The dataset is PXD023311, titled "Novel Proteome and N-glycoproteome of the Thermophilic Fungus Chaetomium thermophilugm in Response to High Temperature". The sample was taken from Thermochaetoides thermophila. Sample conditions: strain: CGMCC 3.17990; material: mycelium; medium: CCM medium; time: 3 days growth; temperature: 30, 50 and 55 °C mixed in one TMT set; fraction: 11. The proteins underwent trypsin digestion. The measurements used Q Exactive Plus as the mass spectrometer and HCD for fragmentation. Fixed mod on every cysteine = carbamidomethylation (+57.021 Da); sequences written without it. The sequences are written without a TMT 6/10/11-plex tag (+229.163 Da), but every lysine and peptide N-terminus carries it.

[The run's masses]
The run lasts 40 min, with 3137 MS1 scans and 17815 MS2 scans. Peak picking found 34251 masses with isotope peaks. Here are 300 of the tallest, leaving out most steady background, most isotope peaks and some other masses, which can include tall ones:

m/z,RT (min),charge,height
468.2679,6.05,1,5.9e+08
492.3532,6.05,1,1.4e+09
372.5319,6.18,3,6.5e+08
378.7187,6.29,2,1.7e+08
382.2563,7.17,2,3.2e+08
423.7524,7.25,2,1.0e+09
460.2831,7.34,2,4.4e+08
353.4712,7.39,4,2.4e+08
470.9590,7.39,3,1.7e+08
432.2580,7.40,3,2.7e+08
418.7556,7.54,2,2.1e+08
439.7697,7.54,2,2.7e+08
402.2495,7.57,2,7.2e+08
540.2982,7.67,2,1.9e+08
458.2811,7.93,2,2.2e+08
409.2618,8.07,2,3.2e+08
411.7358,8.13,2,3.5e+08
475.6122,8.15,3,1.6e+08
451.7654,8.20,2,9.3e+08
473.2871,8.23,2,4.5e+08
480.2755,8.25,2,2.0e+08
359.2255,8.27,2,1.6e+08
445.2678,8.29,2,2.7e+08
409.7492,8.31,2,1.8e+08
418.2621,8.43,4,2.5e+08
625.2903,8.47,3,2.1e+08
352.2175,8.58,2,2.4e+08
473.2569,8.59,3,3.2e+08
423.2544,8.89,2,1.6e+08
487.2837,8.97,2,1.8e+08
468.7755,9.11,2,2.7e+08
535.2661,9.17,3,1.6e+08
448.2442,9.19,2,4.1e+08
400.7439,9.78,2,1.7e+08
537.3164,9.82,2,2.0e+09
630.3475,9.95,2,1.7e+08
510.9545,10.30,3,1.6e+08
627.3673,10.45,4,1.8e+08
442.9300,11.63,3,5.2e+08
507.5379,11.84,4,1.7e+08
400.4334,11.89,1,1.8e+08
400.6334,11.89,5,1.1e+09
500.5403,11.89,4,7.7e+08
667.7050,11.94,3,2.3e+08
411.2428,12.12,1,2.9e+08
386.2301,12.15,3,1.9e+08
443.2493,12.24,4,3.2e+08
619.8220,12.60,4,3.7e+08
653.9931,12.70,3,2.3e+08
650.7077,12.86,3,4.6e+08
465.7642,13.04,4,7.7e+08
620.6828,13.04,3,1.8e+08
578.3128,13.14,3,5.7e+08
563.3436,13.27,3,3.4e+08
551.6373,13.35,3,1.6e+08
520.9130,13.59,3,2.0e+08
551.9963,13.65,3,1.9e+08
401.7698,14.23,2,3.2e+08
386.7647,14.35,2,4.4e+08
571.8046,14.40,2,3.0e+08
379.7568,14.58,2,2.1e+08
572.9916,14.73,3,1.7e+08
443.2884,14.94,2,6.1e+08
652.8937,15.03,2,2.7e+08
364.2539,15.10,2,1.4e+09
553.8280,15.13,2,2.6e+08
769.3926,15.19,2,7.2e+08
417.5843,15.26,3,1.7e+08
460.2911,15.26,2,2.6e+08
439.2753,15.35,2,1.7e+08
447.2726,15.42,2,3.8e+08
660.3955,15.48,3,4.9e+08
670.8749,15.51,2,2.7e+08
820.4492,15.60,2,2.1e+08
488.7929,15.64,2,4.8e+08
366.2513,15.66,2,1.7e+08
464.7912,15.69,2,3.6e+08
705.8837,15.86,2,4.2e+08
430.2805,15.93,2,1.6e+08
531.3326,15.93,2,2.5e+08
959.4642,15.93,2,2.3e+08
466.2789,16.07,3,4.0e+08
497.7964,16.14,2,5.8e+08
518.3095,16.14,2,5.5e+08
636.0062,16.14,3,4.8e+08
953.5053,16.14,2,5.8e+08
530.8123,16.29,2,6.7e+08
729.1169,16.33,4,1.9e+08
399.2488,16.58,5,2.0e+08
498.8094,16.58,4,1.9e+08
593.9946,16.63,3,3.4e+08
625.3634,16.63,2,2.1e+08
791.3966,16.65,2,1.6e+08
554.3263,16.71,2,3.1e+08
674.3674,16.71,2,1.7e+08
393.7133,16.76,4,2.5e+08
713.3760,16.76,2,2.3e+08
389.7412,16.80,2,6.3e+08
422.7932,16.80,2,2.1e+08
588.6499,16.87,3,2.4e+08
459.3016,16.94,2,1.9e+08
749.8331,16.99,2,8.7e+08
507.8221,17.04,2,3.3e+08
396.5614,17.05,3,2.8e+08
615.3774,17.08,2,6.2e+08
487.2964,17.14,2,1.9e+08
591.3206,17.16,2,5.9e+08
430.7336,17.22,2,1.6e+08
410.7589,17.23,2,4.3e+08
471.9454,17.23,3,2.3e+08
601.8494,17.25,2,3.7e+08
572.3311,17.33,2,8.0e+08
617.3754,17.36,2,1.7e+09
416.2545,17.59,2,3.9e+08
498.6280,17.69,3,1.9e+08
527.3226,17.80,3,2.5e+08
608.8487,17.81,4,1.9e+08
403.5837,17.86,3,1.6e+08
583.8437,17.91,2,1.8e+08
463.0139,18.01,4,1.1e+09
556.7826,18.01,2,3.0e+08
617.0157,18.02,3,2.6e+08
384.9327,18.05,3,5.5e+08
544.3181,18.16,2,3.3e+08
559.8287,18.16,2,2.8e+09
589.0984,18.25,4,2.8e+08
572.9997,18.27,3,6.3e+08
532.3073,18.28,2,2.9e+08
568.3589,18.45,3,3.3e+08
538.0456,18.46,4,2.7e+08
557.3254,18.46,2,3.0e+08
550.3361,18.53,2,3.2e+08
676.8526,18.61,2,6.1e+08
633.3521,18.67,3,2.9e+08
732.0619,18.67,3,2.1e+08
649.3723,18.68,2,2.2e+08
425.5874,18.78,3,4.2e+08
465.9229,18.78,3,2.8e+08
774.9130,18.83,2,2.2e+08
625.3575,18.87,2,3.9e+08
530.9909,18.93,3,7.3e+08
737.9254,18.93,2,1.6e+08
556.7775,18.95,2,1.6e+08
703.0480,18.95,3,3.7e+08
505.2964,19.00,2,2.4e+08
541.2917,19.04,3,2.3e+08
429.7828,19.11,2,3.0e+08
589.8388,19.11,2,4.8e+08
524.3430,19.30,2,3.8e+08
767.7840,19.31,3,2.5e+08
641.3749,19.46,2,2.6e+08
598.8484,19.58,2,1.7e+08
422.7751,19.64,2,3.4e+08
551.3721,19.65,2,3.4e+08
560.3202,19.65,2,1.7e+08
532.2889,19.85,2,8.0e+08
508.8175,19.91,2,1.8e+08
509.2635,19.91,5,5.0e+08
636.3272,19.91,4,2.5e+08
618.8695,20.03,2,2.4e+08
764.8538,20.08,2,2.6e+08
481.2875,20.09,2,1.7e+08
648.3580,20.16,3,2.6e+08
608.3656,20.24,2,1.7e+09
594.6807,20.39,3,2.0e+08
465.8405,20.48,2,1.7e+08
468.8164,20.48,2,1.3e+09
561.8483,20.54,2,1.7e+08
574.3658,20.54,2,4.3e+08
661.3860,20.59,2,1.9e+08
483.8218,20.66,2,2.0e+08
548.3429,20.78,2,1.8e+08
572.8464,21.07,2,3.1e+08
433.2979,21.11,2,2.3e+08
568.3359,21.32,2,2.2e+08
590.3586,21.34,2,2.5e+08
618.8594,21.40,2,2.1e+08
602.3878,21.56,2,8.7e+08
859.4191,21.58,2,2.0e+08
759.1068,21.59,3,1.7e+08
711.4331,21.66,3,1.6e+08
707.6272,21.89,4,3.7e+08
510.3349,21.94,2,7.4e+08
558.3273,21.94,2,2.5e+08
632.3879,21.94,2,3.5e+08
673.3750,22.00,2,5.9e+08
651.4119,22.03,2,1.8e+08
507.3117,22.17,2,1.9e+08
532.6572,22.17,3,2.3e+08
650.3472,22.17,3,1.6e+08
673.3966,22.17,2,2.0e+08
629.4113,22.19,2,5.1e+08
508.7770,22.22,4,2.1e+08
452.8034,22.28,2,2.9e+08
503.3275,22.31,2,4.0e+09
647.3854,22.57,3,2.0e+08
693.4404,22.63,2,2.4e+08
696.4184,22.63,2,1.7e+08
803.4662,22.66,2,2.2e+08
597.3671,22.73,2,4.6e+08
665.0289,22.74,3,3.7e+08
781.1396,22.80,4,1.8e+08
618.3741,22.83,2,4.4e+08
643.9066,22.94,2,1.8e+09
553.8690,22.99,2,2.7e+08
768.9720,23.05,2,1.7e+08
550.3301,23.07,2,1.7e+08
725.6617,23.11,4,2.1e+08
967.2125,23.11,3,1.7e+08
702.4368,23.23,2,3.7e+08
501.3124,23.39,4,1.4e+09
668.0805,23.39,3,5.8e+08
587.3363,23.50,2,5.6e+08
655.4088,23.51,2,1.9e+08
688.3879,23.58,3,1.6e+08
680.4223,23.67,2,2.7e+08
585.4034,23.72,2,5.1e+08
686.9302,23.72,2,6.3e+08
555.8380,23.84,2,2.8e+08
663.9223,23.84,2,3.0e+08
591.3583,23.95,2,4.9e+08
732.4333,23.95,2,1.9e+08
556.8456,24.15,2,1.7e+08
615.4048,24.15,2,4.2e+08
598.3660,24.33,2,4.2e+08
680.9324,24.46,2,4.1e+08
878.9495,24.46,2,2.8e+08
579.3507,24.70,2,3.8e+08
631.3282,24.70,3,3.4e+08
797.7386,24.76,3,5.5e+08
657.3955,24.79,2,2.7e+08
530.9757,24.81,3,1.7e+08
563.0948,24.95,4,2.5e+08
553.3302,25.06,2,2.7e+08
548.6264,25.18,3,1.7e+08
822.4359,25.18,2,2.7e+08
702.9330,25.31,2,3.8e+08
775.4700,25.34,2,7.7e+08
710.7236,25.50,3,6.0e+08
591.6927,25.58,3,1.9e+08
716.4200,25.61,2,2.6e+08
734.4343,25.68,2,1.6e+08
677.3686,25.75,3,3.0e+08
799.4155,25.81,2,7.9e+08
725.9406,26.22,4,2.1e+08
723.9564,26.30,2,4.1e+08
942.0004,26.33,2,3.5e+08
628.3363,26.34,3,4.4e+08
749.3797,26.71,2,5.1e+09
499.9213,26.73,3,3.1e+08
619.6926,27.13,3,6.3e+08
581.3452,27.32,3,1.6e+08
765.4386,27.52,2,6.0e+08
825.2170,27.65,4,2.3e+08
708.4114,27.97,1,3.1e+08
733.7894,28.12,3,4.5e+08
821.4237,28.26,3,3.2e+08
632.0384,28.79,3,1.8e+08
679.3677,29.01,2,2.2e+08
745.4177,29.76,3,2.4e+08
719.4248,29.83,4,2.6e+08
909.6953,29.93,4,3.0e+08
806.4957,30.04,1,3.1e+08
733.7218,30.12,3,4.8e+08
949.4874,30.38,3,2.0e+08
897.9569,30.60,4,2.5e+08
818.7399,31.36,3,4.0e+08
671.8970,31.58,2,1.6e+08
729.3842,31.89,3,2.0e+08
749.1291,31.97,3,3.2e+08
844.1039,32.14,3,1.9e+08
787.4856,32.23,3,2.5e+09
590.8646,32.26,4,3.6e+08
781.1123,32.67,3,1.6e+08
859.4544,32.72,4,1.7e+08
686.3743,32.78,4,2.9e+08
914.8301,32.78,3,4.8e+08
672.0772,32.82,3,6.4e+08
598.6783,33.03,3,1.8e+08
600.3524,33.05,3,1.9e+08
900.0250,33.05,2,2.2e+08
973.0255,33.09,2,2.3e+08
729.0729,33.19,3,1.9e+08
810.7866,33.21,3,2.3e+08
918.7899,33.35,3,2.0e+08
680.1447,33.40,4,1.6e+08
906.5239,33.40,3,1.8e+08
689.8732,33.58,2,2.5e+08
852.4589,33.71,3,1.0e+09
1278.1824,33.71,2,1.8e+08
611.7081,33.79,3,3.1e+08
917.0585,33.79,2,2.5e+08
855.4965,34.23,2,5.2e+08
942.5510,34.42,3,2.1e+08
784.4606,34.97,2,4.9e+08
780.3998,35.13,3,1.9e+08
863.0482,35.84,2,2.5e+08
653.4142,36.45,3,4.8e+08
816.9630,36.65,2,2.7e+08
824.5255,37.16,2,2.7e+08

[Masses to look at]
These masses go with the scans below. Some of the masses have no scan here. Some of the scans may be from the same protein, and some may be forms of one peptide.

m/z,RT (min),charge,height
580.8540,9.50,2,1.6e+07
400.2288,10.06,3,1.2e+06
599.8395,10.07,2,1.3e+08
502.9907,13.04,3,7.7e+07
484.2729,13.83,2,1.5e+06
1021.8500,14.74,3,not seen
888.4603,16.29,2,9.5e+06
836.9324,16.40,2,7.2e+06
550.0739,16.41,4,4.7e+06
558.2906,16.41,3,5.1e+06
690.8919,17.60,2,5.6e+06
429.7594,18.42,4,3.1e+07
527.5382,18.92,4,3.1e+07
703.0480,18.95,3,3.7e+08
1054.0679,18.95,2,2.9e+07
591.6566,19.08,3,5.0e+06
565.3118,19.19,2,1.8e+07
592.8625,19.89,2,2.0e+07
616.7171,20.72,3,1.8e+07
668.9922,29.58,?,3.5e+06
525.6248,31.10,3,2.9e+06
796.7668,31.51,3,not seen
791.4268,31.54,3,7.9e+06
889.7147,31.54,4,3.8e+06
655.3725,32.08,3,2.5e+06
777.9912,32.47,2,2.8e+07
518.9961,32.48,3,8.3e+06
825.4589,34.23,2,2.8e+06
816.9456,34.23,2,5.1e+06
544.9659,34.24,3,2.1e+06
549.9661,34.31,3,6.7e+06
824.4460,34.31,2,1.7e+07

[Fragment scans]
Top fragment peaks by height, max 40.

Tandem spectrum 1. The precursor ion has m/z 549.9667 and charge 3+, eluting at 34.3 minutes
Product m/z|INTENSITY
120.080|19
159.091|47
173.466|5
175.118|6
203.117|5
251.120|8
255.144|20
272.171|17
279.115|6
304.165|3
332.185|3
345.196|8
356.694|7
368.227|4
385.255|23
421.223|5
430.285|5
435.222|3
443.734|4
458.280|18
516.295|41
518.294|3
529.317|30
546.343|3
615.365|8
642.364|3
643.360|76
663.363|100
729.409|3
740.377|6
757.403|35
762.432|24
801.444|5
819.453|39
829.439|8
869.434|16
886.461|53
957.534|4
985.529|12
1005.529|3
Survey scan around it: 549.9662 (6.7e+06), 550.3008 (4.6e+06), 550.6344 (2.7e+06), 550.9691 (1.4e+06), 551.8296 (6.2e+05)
Possible peptides:
1. DIANWGVFMLPR - 99%
What each peak is:
ion	m/z
y5	663.36
b4	643.36
b6	886.46
W immonium	159.09
y4	516.30
y7	819.45
b3	529.32
y6	762.43
y3	385.26
y2-NH3	255.14
F immonium	120.08
b2	458.28
y2	272.17
b6-NH3	869.43
b7	985.53
b5	829.44
b1	345.20
int. FM-CO	251.12
a4	615.37
int. FM	279.12
y1	175.12
a5	801.44
a2	430.29
y3-NH3	368.23
a7	957.53
y8	1005.53
y5++	332.19
int. GVF	304.17

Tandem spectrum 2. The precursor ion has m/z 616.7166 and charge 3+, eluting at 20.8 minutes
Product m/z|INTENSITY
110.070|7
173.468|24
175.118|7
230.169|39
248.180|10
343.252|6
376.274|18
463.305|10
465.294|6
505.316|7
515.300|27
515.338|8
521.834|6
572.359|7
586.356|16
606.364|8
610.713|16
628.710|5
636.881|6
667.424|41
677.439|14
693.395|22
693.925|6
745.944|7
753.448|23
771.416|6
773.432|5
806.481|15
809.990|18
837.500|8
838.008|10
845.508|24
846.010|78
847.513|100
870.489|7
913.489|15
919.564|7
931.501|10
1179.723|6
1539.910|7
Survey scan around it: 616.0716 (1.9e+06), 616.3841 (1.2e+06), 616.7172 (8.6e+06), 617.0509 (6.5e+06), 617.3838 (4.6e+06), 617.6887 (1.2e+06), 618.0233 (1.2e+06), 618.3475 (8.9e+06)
Possible peptides:
1. LGDGKLETLSK - 99%
What each peak is:
ion	m/z
y8++	667.42
tag ion	230.17
b3	515.30
y10++	753.45
y1	376.27
b7++	586.36
precursor-H2O+++	610.71
y5	806.48
y4	677.44
y2	463.31
y6	919.56
b1	343.25
b5++	465.29
b8++	636.88
b6++	521.83

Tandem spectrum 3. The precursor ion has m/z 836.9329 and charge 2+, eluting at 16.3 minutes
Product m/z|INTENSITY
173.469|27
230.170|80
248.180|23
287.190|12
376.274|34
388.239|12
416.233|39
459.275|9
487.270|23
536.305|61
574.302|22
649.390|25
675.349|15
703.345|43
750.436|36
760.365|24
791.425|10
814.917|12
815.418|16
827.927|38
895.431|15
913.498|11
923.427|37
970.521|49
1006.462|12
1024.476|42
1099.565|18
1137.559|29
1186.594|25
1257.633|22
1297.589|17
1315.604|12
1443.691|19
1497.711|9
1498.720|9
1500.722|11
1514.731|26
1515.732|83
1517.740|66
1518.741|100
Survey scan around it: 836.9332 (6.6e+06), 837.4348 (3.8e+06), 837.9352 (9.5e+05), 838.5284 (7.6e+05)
Possible peptides:
1. GEASEGYTICK - 99%
What each peak is:
ion	m/z
tag ion	230.17
y2	536.31
y6	970.52
b5	703.35
b8	1024.48
b2	416.23
precursor-H2O++	827.93
b7	923.43
y4	750.44
y1	376.27
b9	1137.56
y8	1186.59
y3	649.39
b6	760.37
b3	487.27
y9	1257.63
b4	574.30
y7	1099.57
b10	1297.59
a7	895.43
a5	675.35
b8-H2O	1006.46
b1	287.19
a2	388.24
y5	913.50
a3	459.28

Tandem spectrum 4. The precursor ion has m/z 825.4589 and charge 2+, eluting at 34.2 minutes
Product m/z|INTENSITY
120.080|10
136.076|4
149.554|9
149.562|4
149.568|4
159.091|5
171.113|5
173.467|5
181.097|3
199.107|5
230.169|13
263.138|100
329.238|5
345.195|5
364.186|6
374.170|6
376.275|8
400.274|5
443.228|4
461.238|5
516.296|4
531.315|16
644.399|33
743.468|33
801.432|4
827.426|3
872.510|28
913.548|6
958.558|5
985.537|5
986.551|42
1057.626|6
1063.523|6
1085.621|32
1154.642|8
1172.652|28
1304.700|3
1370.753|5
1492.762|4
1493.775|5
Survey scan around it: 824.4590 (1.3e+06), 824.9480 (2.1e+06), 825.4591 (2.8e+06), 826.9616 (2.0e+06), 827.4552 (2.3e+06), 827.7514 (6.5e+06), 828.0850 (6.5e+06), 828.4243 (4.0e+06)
Possible peptides:
1. DIANWGVFMLPR at M+2 - 30%
What each peak is:
ion	m/z
tag ion	230.17
F immonium	120.08
b1	345.20
b7	985.54
W immonium	159.09
y4	516.30

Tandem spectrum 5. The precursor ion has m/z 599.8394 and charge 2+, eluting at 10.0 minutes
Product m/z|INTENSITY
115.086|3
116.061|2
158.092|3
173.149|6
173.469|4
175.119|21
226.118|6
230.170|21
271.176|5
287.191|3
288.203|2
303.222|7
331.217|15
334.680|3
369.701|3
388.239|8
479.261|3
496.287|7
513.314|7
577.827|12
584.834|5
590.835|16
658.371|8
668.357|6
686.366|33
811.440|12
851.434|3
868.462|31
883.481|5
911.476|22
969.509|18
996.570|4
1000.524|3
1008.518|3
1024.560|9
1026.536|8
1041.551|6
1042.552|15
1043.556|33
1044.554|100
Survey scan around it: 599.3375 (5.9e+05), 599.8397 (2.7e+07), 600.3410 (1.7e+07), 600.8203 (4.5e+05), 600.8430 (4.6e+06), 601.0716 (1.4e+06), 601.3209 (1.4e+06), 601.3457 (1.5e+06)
Possible peptides:
1. TGPNSPQLR - 99%
What each peak is:
ion	m/z
b5	686.37
y8	868.46
b7	911.48
y1	175.12
tag ion	230.17
precursor-H2O++	590.84
b1	331.22
y7	811.44
b8	1024.56
a5	658.37
b2	388.24
y4-NH3	496.29
y4	513.31
a1	303.22
int. PQ	226.12
b5-H2O	668.36
y2-NH3	271.18
a7	883.48
a8	996.57
y1-NH3	158.09
y8-NH3	851.43
y2	288.20

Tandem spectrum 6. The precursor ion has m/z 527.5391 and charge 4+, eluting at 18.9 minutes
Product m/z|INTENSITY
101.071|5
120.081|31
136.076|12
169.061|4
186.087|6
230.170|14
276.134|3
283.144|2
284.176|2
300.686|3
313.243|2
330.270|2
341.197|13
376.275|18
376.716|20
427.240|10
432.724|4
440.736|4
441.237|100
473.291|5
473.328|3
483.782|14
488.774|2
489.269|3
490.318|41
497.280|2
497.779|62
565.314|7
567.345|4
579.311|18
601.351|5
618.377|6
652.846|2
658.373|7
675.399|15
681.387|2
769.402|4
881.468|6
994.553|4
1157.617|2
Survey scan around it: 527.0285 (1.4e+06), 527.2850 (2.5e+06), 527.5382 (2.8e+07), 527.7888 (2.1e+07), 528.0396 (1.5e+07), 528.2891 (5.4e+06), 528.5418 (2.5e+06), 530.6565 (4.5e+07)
Possible peptides:
1. LSHNAEIYFQGQNK - 99%
What each peak is:
ion	m/z
b6++	441.24
b7++	497.78
y2	490.32
F immonium	120.08
b5++	376.72
y1	376.28
b8++	579.31
y4	675.40
tag ion	230.17
b4++	341.20
Y immonium	136.08
y4-NH3	658.37
b6	881.47
int. NA	186.09
y3	618.38
y2-NH3	473.29
Q immonium	101.07
y3-NH3	601.35
b7	994.55
b3	567.35
b6-NH3++	432.72
b7-NH3++	489.27
int. FQ	276.13
b7-H2O++	488.77
b3++	284.18
b4	681.39
b8	1157.62
b9++	652.85

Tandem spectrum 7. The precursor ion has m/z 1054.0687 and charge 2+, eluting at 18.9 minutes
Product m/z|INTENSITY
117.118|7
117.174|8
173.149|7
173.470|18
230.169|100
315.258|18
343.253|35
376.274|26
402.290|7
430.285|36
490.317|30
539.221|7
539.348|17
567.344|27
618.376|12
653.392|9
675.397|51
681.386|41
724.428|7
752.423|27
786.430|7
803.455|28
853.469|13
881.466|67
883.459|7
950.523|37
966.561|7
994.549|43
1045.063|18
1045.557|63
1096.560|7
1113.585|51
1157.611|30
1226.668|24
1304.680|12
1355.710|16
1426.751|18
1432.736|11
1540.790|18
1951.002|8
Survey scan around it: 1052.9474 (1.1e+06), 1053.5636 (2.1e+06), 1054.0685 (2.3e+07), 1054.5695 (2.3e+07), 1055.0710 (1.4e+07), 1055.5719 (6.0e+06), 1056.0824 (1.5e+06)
Same neutral mass as scan 6, in a different charge state and at about the same time. The peaks in common include that scan's b4, b6, b7, b8, y1, y2, y3 and y4.
Possible peptides:
1. LSHNAEIYFQGQNK - 99%
What each peak is:
ion	m/z
tag ion	230.17
b6	881.47
precursor-NH3++	1045.56
y4	675.40
y7	1113.59
b7	994.55
b4	681.39
y6	950.52
b2	430.29
b1	343.25
y2	490.32
b8	1157.61
y5	803.46
b5	752.42
b3	567.34
y1	376.27
y8	1226.67
precursor-H2O++	1045.06
a1	315.26
y11	1540.79
y10	1426.75
a3	539.35
y9	1355.71
a6	853.47
b9	1304.68
y3	618.38
b10	1432.74
a4	653.39
y7-NH3	1096.56
y5-NH3	786.43
a7	966.56
a5	724.43
a2	402.29

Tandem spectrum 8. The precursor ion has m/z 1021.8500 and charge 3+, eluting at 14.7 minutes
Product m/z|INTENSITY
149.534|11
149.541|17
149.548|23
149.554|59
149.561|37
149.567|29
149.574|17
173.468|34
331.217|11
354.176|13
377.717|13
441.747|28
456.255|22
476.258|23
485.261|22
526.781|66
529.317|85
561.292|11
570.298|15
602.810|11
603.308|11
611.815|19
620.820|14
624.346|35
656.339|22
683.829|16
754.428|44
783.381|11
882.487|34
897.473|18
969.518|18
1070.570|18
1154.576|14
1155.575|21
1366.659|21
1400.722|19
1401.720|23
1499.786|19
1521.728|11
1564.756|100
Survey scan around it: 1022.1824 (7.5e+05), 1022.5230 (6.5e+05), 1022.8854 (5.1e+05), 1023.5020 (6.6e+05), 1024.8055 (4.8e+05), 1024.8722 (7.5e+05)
Possible peptides:
1. TPTPQQSTSTAAVPTPDQEATTPAPPSR - 90%
What each peak is:
ion	m/z
y15	1564.76
b3	529.32
b5	754.43
y6	624.35
b6	882.49
b12 iso1	1401.72
y4	456.26
y13	1366.66
b13	1499.79
b12	1400.72
b7	969.52
y9	897.47
b8	1070.57
y13++	683.83
y11	1154.58
int. PQQ	354.18
b1	331.22

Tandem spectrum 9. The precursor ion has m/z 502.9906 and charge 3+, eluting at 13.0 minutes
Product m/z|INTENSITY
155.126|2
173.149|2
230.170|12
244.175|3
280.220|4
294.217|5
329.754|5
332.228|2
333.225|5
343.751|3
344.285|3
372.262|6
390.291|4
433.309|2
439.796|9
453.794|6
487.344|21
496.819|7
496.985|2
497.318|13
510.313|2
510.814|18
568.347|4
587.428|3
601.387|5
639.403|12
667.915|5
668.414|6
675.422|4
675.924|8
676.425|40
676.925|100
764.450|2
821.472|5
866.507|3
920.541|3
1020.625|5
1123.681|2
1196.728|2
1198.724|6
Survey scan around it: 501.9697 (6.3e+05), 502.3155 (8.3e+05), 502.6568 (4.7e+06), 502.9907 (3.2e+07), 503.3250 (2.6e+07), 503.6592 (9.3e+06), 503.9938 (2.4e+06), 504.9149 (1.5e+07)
Possible peptides: unidentified

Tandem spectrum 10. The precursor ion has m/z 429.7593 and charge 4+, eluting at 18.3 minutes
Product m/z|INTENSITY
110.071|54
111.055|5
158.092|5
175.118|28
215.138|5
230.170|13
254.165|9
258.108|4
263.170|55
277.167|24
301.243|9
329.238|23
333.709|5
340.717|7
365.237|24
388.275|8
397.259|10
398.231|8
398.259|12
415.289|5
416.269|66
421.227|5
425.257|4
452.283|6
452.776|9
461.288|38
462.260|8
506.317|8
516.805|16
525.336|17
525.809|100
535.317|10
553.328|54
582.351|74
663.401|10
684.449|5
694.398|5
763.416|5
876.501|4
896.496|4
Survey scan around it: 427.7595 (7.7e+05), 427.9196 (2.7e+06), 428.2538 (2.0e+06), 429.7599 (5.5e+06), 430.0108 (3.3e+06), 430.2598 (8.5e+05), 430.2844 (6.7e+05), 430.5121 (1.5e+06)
Possible peptides:
1. LLLSHGANYAAK - 45%
2. SVAINPLELAFRR at M+1 - 10%
Different peptides fit this precursor.
What each peak is for the first candidate:
ion	m/z
H immonium	110.07
b7++	461.29
tag ion	230.17
y4-H2O	663.40
b5++	397.26
y7++	462.26
y5++	398.23
b7-H2O++	452.28
precursor-H2O++++	425.26

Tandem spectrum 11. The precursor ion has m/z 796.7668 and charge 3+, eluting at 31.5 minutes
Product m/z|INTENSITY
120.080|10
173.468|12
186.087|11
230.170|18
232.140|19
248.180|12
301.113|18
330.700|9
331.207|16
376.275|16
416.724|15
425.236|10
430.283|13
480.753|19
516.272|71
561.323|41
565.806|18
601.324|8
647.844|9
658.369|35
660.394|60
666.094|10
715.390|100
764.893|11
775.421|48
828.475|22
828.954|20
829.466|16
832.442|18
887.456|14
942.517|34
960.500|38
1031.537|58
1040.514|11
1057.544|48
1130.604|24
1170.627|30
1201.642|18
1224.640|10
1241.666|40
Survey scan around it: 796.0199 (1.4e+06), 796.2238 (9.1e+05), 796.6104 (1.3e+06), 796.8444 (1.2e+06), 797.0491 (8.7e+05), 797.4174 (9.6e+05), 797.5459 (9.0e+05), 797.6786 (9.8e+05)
Possible peptides:
1. TVM(+15.99)VNGQAVALDNLGPMVVGR at M+2 - 95%
2. TVM(+15.99)VN(+0.98)GQAVALDNLGPMVVGR at M+1 - 5%
Deamidation and a 13C precursor both add about 1 Da.
What each peak is for the first candidate:
ion	m/z
y7	715.39
y10	1057.54
y12	1241.67
y6	658.37
y9	942.52
y11	1170.63
y8	828.48
y2	232.14
tag ion	230.17
y3	331.21
b2	430.28
int. GQ	186.09
y10-NH3	1040.51
y12-NH3	1224.64

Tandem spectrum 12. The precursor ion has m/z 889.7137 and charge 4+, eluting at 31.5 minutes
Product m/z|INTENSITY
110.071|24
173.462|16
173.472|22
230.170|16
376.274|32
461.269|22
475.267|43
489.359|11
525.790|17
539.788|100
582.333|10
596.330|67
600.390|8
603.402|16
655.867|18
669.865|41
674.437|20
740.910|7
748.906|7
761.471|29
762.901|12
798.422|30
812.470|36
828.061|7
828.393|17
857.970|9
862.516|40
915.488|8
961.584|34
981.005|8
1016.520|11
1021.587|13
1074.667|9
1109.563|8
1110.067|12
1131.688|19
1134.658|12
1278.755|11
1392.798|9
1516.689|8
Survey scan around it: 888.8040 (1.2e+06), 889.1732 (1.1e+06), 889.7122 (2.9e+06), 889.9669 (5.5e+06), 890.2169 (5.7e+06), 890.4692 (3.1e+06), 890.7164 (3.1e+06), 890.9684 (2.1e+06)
Possible peptides:
1. ITVGPDHELFWAMN(+0.98)GAGHNFGIVTSANIK - 98%
What each peak is:
ion	m/z
b8++	539.79
b9++	596.33
b7++	475.27
b10++	669.87
y6	862.52
b6	812.47
y7	961.58
y1	376.27
b12++	798.42
y5	761.47
H immonium	110.07
y4	674.44
y9	1131.69
b21+++ iso1	828.39
tag ion	230.17
y3	603.40
y19++ iso1	1110.07
b11++	762.90
y18++	1016.52
y2	489.36
y10	1278.76
y8	1074.67
y15++	857.97
y11	1392.80
y17++	981.01
y19++	1109.56
b4	600.39
y16++	915.49
b21+++	828.06

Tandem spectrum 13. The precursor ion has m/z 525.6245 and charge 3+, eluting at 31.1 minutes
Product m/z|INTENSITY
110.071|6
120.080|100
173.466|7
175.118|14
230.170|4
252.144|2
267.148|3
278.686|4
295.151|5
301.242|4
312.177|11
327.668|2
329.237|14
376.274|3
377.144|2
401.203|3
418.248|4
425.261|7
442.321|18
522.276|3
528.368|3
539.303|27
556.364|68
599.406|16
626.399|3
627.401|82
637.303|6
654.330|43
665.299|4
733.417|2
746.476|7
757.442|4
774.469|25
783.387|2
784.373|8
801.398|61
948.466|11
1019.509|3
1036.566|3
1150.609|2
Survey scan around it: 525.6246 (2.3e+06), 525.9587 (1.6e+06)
Possible peptides:
1. VLNAFFDNLHR - 99%
What each peak is:
ion	m/z
F immonium	120.08
b4	627.40
b3	556.36
y6	801.40
y5	654.33
y4	539.30
b5	774.47
b2	442.32
a4	599.41
y1	175.12
b1	329.24
y7	948.47
y2	312.18
y6-NH3	784.37
a5	746.48
y3	425.26
H immonium	110.07
y5-NH3	637.30
y2-NH3	295.15
a1	301.24
b5-NH3	757.44
tag ion	230.17
y4-NH3	522.28
b7	1036.57
y6++	401.20
a3	528.37
y8	1019.51
y6-H2O	783.39
b8	1150.61
int. FDN	377.14
y5++	327.67

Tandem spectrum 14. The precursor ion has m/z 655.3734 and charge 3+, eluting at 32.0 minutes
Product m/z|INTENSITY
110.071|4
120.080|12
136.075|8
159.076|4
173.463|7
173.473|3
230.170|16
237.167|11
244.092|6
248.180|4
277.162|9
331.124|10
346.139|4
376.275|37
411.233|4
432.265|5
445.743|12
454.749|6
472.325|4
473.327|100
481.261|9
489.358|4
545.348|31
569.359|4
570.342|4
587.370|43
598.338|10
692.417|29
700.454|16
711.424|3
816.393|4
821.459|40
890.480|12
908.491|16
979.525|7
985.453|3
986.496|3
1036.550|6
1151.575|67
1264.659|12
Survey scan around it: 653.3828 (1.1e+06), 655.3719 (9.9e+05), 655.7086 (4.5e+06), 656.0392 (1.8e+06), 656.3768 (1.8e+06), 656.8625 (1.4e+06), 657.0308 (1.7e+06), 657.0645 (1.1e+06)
Possible peptides:
1. TTIFESAGDLLNPK - 99%
What each peak is:
ion	m/z
y2	473.33
b9	1151.58
y3	587.37
b5	821.46
y1	376.28
b3	545.35
b4	692.42
tag ion	230.17
y4	700.45
b6	908.49
F immonium	120.08
b10	1264.66
b6-H2O	890.48
y2++	237.17
int. SAGD	331.12
b7	979.53
b8	1036.55
int. AGD	244.09
b2	432.27
y3-H2O	569.36
int. SA	159.08
y3-NH3	570.34

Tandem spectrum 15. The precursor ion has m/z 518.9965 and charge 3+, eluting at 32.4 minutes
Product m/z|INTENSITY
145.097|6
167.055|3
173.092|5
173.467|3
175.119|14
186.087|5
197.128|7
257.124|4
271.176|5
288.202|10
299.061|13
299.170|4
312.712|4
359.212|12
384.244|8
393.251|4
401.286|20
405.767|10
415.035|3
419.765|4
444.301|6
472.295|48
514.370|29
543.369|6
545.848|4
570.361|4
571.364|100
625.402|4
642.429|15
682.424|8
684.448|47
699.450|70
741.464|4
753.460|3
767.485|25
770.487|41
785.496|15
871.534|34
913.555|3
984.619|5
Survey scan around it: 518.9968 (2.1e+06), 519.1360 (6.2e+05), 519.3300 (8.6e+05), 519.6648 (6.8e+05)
Possible peptides:
1. EIVLTAGQLILR - 99%
What each peak is:
ion	m/z
b3	571.36
y6	699.45
b2	472.30
b4	684.45
y7	770.49
y8	871.53
y4	514.37
b5-H2O	767.49
y3	401.29
y5	642.43
b5	785.50
y1	175.12
b1	359.21
y2	288.20
y6-NH3	682.42
int. TA-CO	145.10
a3	543.37
a2	444.30
int. GQ	186.09
y9	984.62
y2-NH3	271.18
int. TA	173.09
int. GQL	299.17
y5-NH3	625.40
int. AGQ	257.12
b7	913.56
y7-NH3	753.46

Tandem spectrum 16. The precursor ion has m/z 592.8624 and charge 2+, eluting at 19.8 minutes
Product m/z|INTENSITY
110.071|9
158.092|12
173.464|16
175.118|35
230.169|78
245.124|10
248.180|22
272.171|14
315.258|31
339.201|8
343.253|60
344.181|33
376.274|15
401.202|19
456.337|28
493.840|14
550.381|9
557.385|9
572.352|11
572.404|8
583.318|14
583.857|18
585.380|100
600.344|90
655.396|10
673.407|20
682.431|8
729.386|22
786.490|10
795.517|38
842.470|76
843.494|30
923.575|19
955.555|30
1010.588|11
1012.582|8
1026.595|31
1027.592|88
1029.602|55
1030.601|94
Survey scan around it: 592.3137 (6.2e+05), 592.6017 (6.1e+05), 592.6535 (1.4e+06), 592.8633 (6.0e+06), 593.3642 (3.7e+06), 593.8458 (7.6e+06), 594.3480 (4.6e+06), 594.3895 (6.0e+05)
Possible peptides:
1. IIEPLQSR - 99%
What each peak is:
ion	m/z
b3	585.38
y5	600.34
tag ion	230.17
y7	842.47
b1	343.25
b5	795.52
y1	175.12
a1	315.26
b2	456.34
y6	729.39
b6	923.58
precursor-H2O++	583.86
y5-NH3	583.32
y1-NH3	158.09
y2-NH3	245.12
a3	557.39
int. PLQ	339.20
b4	682.43

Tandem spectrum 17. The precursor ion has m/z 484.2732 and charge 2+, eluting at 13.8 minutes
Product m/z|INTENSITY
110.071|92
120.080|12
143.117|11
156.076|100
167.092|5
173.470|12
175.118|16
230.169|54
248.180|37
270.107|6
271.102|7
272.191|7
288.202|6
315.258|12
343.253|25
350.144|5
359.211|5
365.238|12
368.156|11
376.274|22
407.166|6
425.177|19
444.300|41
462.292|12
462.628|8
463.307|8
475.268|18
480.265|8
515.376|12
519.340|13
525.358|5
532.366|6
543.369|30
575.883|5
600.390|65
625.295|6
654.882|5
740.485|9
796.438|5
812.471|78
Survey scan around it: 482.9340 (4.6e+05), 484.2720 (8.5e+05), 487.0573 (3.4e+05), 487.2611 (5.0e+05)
Possible peptides:
1. ITVGPDH - 99%
What each peak is:
ion	m/z
y1	156.08
H immonium	110.07
b6	812.47
b4	600.39
tag ion	230.17
b2	444.30
b3	543.37
b1	343.25
y4	425.18
precursor-H2O++	475.27
a3	515.38
a1	315.26
y3	368.16
y2	271.10
y4-H2O	407.17
int. GPD	270.11
y6	625.30
y3-H2O	350.14
b3-H2O	525.36

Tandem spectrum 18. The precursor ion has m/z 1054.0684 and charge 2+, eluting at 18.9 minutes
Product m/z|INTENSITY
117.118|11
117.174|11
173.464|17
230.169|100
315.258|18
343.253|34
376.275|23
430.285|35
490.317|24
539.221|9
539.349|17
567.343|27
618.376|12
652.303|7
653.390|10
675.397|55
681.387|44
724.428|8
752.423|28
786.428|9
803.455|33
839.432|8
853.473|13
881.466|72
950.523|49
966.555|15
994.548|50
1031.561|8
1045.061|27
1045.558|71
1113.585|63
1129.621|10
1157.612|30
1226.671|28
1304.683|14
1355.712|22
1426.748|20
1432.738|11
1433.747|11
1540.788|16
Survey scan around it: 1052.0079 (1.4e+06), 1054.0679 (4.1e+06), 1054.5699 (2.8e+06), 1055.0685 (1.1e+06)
Same precursor as scan 7 and at about the same time. Shared peaks include scan 7's y4, y5, y6, y7, y8, y9, y10 and y11.
Possible peptides:
1. LSHNAEIYFQGQNK - 99%
What each peak is:
ion	m/z
tag ion	230.17
b6	881.47
precursor-NH3++	1045.56
y7	1113.59
y4	675.40
b7	994.55
y6	950.52
b4	681.39
b2	430.29
b1	343.25
y5	803.46
b8	1157.61
y8	1226.67
b5	752.42
b3	567.34
precursor-H2O++	1045.06
y2	490.32
y1	376.28
y9	1355.71
y10	1426.75
a1	315.26
a3	539.35
y11	1540.79
a7	966.56
b9	1304.68
a6	853.47
y3	618.38
b10 iso1	1433.75
b10	1432.74
a8	1129.62
a4	653.39
y5-NH3	786.43
y12++	839.43
a5	724.43

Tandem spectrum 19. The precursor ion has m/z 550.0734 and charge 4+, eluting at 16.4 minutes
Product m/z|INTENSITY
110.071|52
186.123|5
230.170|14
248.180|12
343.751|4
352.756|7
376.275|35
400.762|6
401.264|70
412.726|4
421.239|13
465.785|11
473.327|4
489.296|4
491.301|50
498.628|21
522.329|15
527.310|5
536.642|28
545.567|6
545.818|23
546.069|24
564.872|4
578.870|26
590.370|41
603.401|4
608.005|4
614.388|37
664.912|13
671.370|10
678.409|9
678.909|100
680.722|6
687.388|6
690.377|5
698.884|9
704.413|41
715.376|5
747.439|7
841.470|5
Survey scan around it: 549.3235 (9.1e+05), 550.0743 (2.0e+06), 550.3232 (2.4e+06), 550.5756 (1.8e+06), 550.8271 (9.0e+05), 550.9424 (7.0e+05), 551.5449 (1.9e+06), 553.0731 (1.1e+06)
Possible peptides:
1. KVN(+0.98)EILAEHNVDK - 99%
What each peak is:
ion	m/z
b8++	678.91
b3++	401.26
H immonium	110.07
y2	491.30
y3	590.37
y4	704.41
b7++	614.39
y1	376.28
b10+++	536.64
b6++	578.87
precursor-NH3++++ iso1	546.07
precursor-NH3++++	545.82
b9+++	498.63
b5++	522.33
tag ion	230.17
y5++	421.24
b4++	465.79
y10++	698.88
b9++	747.44
precursor-H2O++++	545.57
y4-NH3	687.39
y5	841.47
y10-NH3++	690.38
b12+++	608.01
b2++	343.75
y5-NH3++	412.73

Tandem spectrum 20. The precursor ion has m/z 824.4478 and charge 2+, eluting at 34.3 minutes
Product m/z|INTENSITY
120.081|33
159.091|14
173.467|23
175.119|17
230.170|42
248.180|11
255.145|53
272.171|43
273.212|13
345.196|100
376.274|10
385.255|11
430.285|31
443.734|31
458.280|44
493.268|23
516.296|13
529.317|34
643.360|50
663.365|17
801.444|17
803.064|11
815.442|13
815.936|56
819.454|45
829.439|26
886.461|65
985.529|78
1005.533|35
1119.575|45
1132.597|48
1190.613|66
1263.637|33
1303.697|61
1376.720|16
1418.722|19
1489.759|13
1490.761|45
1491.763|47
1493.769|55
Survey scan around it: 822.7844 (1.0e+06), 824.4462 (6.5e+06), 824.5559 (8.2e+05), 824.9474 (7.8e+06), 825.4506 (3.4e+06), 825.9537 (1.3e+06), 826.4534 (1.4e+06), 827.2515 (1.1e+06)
Same neutral mass as scan 1, at another charge and at about the same time. Recurring here: that scan's b7, y1, y2, y3, y4, y5, y7 and y8.
Possible peptides:
1. DIANWGVFMLPR - 99%
What each peak is:
ion	m/z
b1	345.20
b7	985.53
y10	1190.61
b6	886.46
y11	1303.70
precursor-NH3++	815.94
y2-NH3	255.15
b4	643.36
b8	1132.60
y7	819.45
y9	1119.58
b2	458.28
y2	272.17
tag ion	230.17
y8	1005.53
b3	529.32
b9	1263.64
F immonium	120.08
a2	430.29
b5	829.44
a5	801.44
y5	663.37
y1	175.12
b10	1376.72
W immonium	159.09
y4	516.30
precursor-H2O++	815.44
y3	385.26

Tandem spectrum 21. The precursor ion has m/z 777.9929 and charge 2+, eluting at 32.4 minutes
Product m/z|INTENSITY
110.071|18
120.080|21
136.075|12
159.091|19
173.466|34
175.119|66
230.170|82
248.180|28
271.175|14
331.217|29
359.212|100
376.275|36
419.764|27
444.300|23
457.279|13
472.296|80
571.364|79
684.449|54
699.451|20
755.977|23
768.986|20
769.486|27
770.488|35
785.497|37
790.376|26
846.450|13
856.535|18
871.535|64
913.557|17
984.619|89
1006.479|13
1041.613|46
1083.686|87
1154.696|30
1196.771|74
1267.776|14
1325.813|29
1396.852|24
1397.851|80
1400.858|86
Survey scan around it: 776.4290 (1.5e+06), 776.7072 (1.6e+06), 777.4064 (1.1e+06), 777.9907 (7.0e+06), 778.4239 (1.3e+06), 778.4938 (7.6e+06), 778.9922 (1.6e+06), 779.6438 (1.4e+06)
Same neutral mass as scan 15, in a different charge state and at about the same time. Shared peaks include that scan's b4, b5, b7, y1, y6, y7, y8 and y9.
Possible peptides:
1. EIVLTAGQLILR - 99%
What each peak is:
ion	m/z
b1	359.21
y9	984.62
y10	1083.69
tag ion	230.17
b2	472.30
b3	571.36
y11	1196.77
y1	175.12
y8	871.54
b4	684.45
b8	1041.61
b5	785.50
y7	770.49
b9	1154.70
a1	331.22
precursor-NH3++	769.49
a2	444.30
precursor-H2O++	768.99
y6	699.45
b6	856.54
b7	913.56
y2-NH3	271.18
b10	1267.78

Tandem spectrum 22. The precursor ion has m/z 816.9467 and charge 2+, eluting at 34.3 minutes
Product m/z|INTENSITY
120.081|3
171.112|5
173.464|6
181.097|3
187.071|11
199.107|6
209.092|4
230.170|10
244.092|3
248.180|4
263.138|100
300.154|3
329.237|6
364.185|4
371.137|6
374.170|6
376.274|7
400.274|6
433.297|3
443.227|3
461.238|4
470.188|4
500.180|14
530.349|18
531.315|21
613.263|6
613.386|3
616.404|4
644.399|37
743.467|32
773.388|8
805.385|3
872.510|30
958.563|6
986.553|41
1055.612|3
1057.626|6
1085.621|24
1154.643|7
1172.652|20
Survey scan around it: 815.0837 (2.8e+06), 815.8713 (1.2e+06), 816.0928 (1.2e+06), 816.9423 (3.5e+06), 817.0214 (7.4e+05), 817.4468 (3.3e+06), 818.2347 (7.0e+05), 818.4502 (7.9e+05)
Possible peptides:
1. VAMIVENVSPTPF - 99%
What each peak is:
ion	m/z
y2	263.14
b7	986.55
b4	644.40
b5	743.47
b6	872.51
b8	1085.62
b3	531.32
b9	1172.65
tag ion	230.17
b9-H2O	1154.64
int. PT	199.11
b2	400.27
b1	329.24
a8	1057.63
a7	958.56
int. PT-CO	171.11
y4	461.24
y3	364.19
a4	616.40
int. PT-H2O	181.10
F immonium	120.08
y4-H2O	443.23
int. EN	244.09

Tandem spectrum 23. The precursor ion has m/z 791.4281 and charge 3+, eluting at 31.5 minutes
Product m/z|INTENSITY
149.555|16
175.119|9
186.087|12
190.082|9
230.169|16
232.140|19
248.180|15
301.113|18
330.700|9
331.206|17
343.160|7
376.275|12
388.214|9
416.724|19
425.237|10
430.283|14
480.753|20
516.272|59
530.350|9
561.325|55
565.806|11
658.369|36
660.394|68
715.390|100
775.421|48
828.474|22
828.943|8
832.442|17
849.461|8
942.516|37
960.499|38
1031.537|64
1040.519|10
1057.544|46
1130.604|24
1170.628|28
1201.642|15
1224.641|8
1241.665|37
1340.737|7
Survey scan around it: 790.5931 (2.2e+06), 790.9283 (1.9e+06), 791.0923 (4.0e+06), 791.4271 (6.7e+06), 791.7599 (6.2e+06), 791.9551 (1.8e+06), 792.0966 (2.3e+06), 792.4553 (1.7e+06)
Possible peptides:
1. TVMVN(+0.98)GQAVALDNLGPMVVGR at M+1 - 90%
What each peak is:
ion	m/z
y7	715.39
b4	660.39
b8	1031.54
b3	561.33
b5	775.42
y10	1057.54
b7	960.50
y12	1241.67
y9	942.52
y6	658.37
y11	1170.63
b9	1130.60
y8	828.47
y2	232.14
int. N(+0.98)GQ	301.11
y3	331.21
b6	832.44
tag ion	230.17
b10	1201.64
b2	430.28
int. GQ	186.09
y10-NH3	1040.52
y1	175.12
y12-NH3	1224.64
int. LDN	343.16
y13	1340.74

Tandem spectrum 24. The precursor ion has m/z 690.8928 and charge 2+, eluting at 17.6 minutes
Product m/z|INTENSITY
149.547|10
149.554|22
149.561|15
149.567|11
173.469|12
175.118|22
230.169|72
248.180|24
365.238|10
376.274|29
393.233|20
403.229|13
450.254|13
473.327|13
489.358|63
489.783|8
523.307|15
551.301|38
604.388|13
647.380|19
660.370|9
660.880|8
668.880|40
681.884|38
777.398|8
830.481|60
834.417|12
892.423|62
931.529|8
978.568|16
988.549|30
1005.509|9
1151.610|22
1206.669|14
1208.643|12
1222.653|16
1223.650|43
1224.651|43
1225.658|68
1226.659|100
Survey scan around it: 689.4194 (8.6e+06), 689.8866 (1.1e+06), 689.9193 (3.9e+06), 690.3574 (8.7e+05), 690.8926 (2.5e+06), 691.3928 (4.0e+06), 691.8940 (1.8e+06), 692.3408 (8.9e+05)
Possible peptides:
1. YGTPEDLK - 99%
What each peak is:
ion	m/z
tag ion	230.17
y2	489.36
b6	892.42
y5	830.48
b3	551.30
precursor-H2O++	681.88
y7	988.55
y1	376.27
b1	393.23
a3	523.31
y3	604.39
b2	450.25
a1	365.24
b7	1005.51
b5	777.40
y6	931.53

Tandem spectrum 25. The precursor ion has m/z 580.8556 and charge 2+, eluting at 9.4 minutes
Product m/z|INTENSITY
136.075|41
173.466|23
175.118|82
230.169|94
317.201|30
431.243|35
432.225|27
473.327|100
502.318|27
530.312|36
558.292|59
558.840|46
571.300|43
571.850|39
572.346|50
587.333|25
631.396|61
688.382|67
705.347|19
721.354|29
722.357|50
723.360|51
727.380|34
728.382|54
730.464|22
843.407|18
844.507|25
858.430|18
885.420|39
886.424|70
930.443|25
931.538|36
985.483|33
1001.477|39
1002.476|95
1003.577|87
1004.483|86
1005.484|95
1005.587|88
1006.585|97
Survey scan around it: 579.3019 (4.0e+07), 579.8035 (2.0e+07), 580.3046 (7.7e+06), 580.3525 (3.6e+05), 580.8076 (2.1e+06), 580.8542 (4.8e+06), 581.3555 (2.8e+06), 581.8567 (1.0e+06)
Possible peptides:
1. SNVGTPK - 98%
What each peak is:
ion	m/z
y2	473.33
tag ion	230.17
b5	688.38
y4	631.40
precursor-NH3++	572.35
precursor-H2O++	571.85
b3	530.31
b2	431.24
b1	317.20
a3	502.32
b4	587.33
y6	844.51
y5	730.46

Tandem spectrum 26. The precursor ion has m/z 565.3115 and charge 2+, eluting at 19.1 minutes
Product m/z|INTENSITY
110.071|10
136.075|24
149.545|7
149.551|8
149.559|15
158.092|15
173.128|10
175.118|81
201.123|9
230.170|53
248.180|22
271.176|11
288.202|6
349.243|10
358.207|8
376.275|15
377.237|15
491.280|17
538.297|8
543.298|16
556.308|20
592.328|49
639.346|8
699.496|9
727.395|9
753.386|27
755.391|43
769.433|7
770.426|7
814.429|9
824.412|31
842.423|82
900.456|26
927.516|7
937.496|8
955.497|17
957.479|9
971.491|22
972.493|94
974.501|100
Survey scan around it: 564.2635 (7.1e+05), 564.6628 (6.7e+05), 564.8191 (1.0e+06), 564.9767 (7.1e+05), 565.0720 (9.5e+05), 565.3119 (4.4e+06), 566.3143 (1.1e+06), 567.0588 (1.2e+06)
Possible peptides:
1. FNTYSIR - 99%
What each peak is:
ion	m/z
b5	842.42
y1	175.12
tag ion	230.17
b3	592.33
b4	755.39
b5-H2O	824.41
y6	753.39
Y immonium	136.08
precursor-H2O++	556.31
b2	491.28
b1	377.24
y1-NH3	158.09
y2-NH3	271.18
a1	349.24
int. SI-CO	173.13
a5	814.43
a4	727.40
int. SI	201.12
b6-H2O	937.50
y5	639.35
y3-NH3	358.21
y4	538.30
y2	288.20

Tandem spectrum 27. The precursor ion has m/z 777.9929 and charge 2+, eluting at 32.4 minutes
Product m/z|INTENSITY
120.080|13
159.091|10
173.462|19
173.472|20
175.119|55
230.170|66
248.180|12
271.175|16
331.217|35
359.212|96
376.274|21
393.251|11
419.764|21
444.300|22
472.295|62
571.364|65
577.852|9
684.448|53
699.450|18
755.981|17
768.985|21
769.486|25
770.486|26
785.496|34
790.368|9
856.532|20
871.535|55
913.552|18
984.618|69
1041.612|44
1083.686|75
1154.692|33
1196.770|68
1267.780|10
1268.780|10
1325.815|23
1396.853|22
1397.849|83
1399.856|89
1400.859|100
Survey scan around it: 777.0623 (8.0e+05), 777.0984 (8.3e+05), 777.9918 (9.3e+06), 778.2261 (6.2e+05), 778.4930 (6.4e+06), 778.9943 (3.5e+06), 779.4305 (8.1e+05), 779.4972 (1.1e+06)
The same precursor as scan 21 and at about the same time. The peaks in common include that scan's b10, y1, y6, y7, y8, y9, y10 and y11.
Possible peptides:
1. EIVLTAGQLILR - 99%
What each peak is:
ion	m/z
b1	359.21
y10	1083.69
y9	984.62
y11	1196.77
tag ion	230.17
b3	571.36
b2	472.30
y8	871.54
y1	175.12
b4	684.45
b8	1041.61
a1	331.22
b5	785.50
b9	1154.69
y7	770.49
precursor-H2O++ iso1	769.49
a2	444.30
precursor-H2O++	768.99
b6	856.53
y6	699.45
b7	913.55
y2-NH3	271.18
b10 iso1	1268.78
b10	1267.78

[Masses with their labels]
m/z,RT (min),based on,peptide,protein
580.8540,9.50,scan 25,SNVGTPK,Putative FAD binding protein (G0S9Q6)
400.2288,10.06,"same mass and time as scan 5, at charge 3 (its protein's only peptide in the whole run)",TGPNSPQLR,Putative thij/pfpi family protein (G0RZ96) (rests on one peptide)
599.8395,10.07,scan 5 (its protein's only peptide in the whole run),TGPNSPQLR,Putative thij/pfpi family protein (G0RZ96) (rests on one peptide)
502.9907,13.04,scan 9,unknown,-
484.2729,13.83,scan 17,ITVGPDH,Putative FAD binding protein (G0S9Q6)
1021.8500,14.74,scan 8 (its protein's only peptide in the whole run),TPTPQQSTSTAAVPTPDQEATTPAPPSR,Protein kinase domain-containing protein (G0S0Y9) (rests on one peptide)
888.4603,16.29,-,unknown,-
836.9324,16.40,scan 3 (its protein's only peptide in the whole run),GEASEGYTICK,CTHT_0025680 (rests on one peptide)
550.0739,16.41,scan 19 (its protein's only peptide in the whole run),KVN(+0.98)EILAEHNVDK,2-oxoglutarate reductase (G0S7G7) (rests on one peptide)
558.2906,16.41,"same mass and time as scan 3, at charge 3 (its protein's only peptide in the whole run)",GEASEGYTICK,CTHT_0025680 (rests on one peptide)
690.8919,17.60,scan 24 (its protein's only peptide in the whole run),YGTPEDLK,"1,4-alpha-glucan-branching enzyme (G0RYC8) (rests on one peptide)"
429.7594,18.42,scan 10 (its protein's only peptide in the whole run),LLLSHGANYAAK (only a guess),"Clr5 domain-containing protein (G0SFW5), if the peptide is right (rests on one peptide)"
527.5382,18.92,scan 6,LSHNAEIYFQGQNK,Putative FAD binding protein (G0S9Q6)
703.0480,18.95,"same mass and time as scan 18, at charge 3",LSHNAEIYFQGQNK,Putative FAD binding protein (G0S9Q6)
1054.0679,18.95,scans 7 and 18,LSHNAEIYFQGQNK,Putative FAD binding protein (G0S9Q6)
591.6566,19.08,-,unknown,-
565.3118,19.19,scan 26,FNTYSIR,Putative FAD binding protein (G0S9Q6)
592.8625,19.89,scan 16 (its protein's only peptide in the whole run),IIEPLQSR,"Arginine biosynthesis bifunctional protein ArgJ, mitochondrial (G0SGJ3) (rests on one peptide)"
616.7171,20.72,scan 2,LGDGKLETLSK,Small ribosomal subunit protein bS6m (G0SFU9)
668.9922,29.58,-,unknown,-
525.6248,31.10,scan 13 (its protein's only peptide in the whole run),VLNAFFDNLHR,Vacuolar sorting protein Vps3844 C-terminal domain-containing protein (G0SI55) (rests on one peptide)
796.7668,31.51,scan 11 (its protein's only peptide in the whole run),TVM(+15.99)VNGQAVALDNLGPMVVGR at M+2,Uncharacterized protein (G0RYK5) (rests on one peptide)
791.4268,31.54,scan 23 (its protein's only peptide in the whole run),TVMVN(+0.98)GQAVALDNLGPMVVGR at M+1,Uncharacterized protein (G0RYK5) (rests on one peptide)
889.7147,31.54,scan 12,ITVGPDHELFWAMN(+0.98)GAGHNFGIVTSANIK,Putative FAD binding protein (G0S9Q6)
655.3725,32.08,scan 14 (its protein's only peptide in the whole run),TTIFESAGDLLNPK,DUF676 domain-containing protein (G0S5U7) (rests on one peptide)
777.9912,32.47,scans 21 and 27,EIVLTAGQLILR,Small ribosomal subunit protein bS6m (G0SFU9)
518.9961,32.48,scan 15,EIVLTAGQLILR,Small ribosomal subunit protein bS6m (G0SFU9)
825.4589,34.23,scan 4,DIANWGVFMLPR at M+2 (only a guess),"Small ribosomal subunit protein bS6m (G0SFU9), if the peptide is right"
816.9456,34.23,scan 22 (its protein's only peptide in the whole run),VAMIVENVSPTPF,Meiotically up-regulated protein Msb1/Mug8 domain-containing protein (G0SCJ0) (rests on one peptide)
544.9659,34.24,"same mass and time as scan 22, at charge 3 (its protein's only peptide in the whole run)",VAMIVENVSPTPF,Meiotically up-regulated protein Msb1/Mug8 domain-containing protein (G0SCJ0) (rests on one peptide)
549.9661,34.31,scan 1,DIANWGVFMLPR,Small ribosomal subunit protein bS6m (G0SFU9)
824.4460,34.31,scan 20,DIANWGVFMLPR,Small ribosomal subunit protein bS6m (G0SFU9)

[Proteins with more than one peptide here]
- Scans 1, 2, 15, 20, 21 and 27: 3 peptides of Small ribosomal subunit protein bS6m (CTHT_0072210, G0SFU9, Chaetomium thermophilum). These scans cover residues 19-30, 37-48 and 95-105 of its 115 residues. Scan 4 may belong here too.
- Scans 6, 7, 12, 17, 18, 25 and 26: 5 peptides of Putative FAD binding protein (CTHT_0046740, G0S9Q6, Chaetomium thermophilum). These scans cover residues 58-78, 80-86 and 220-248 of its 514 residues.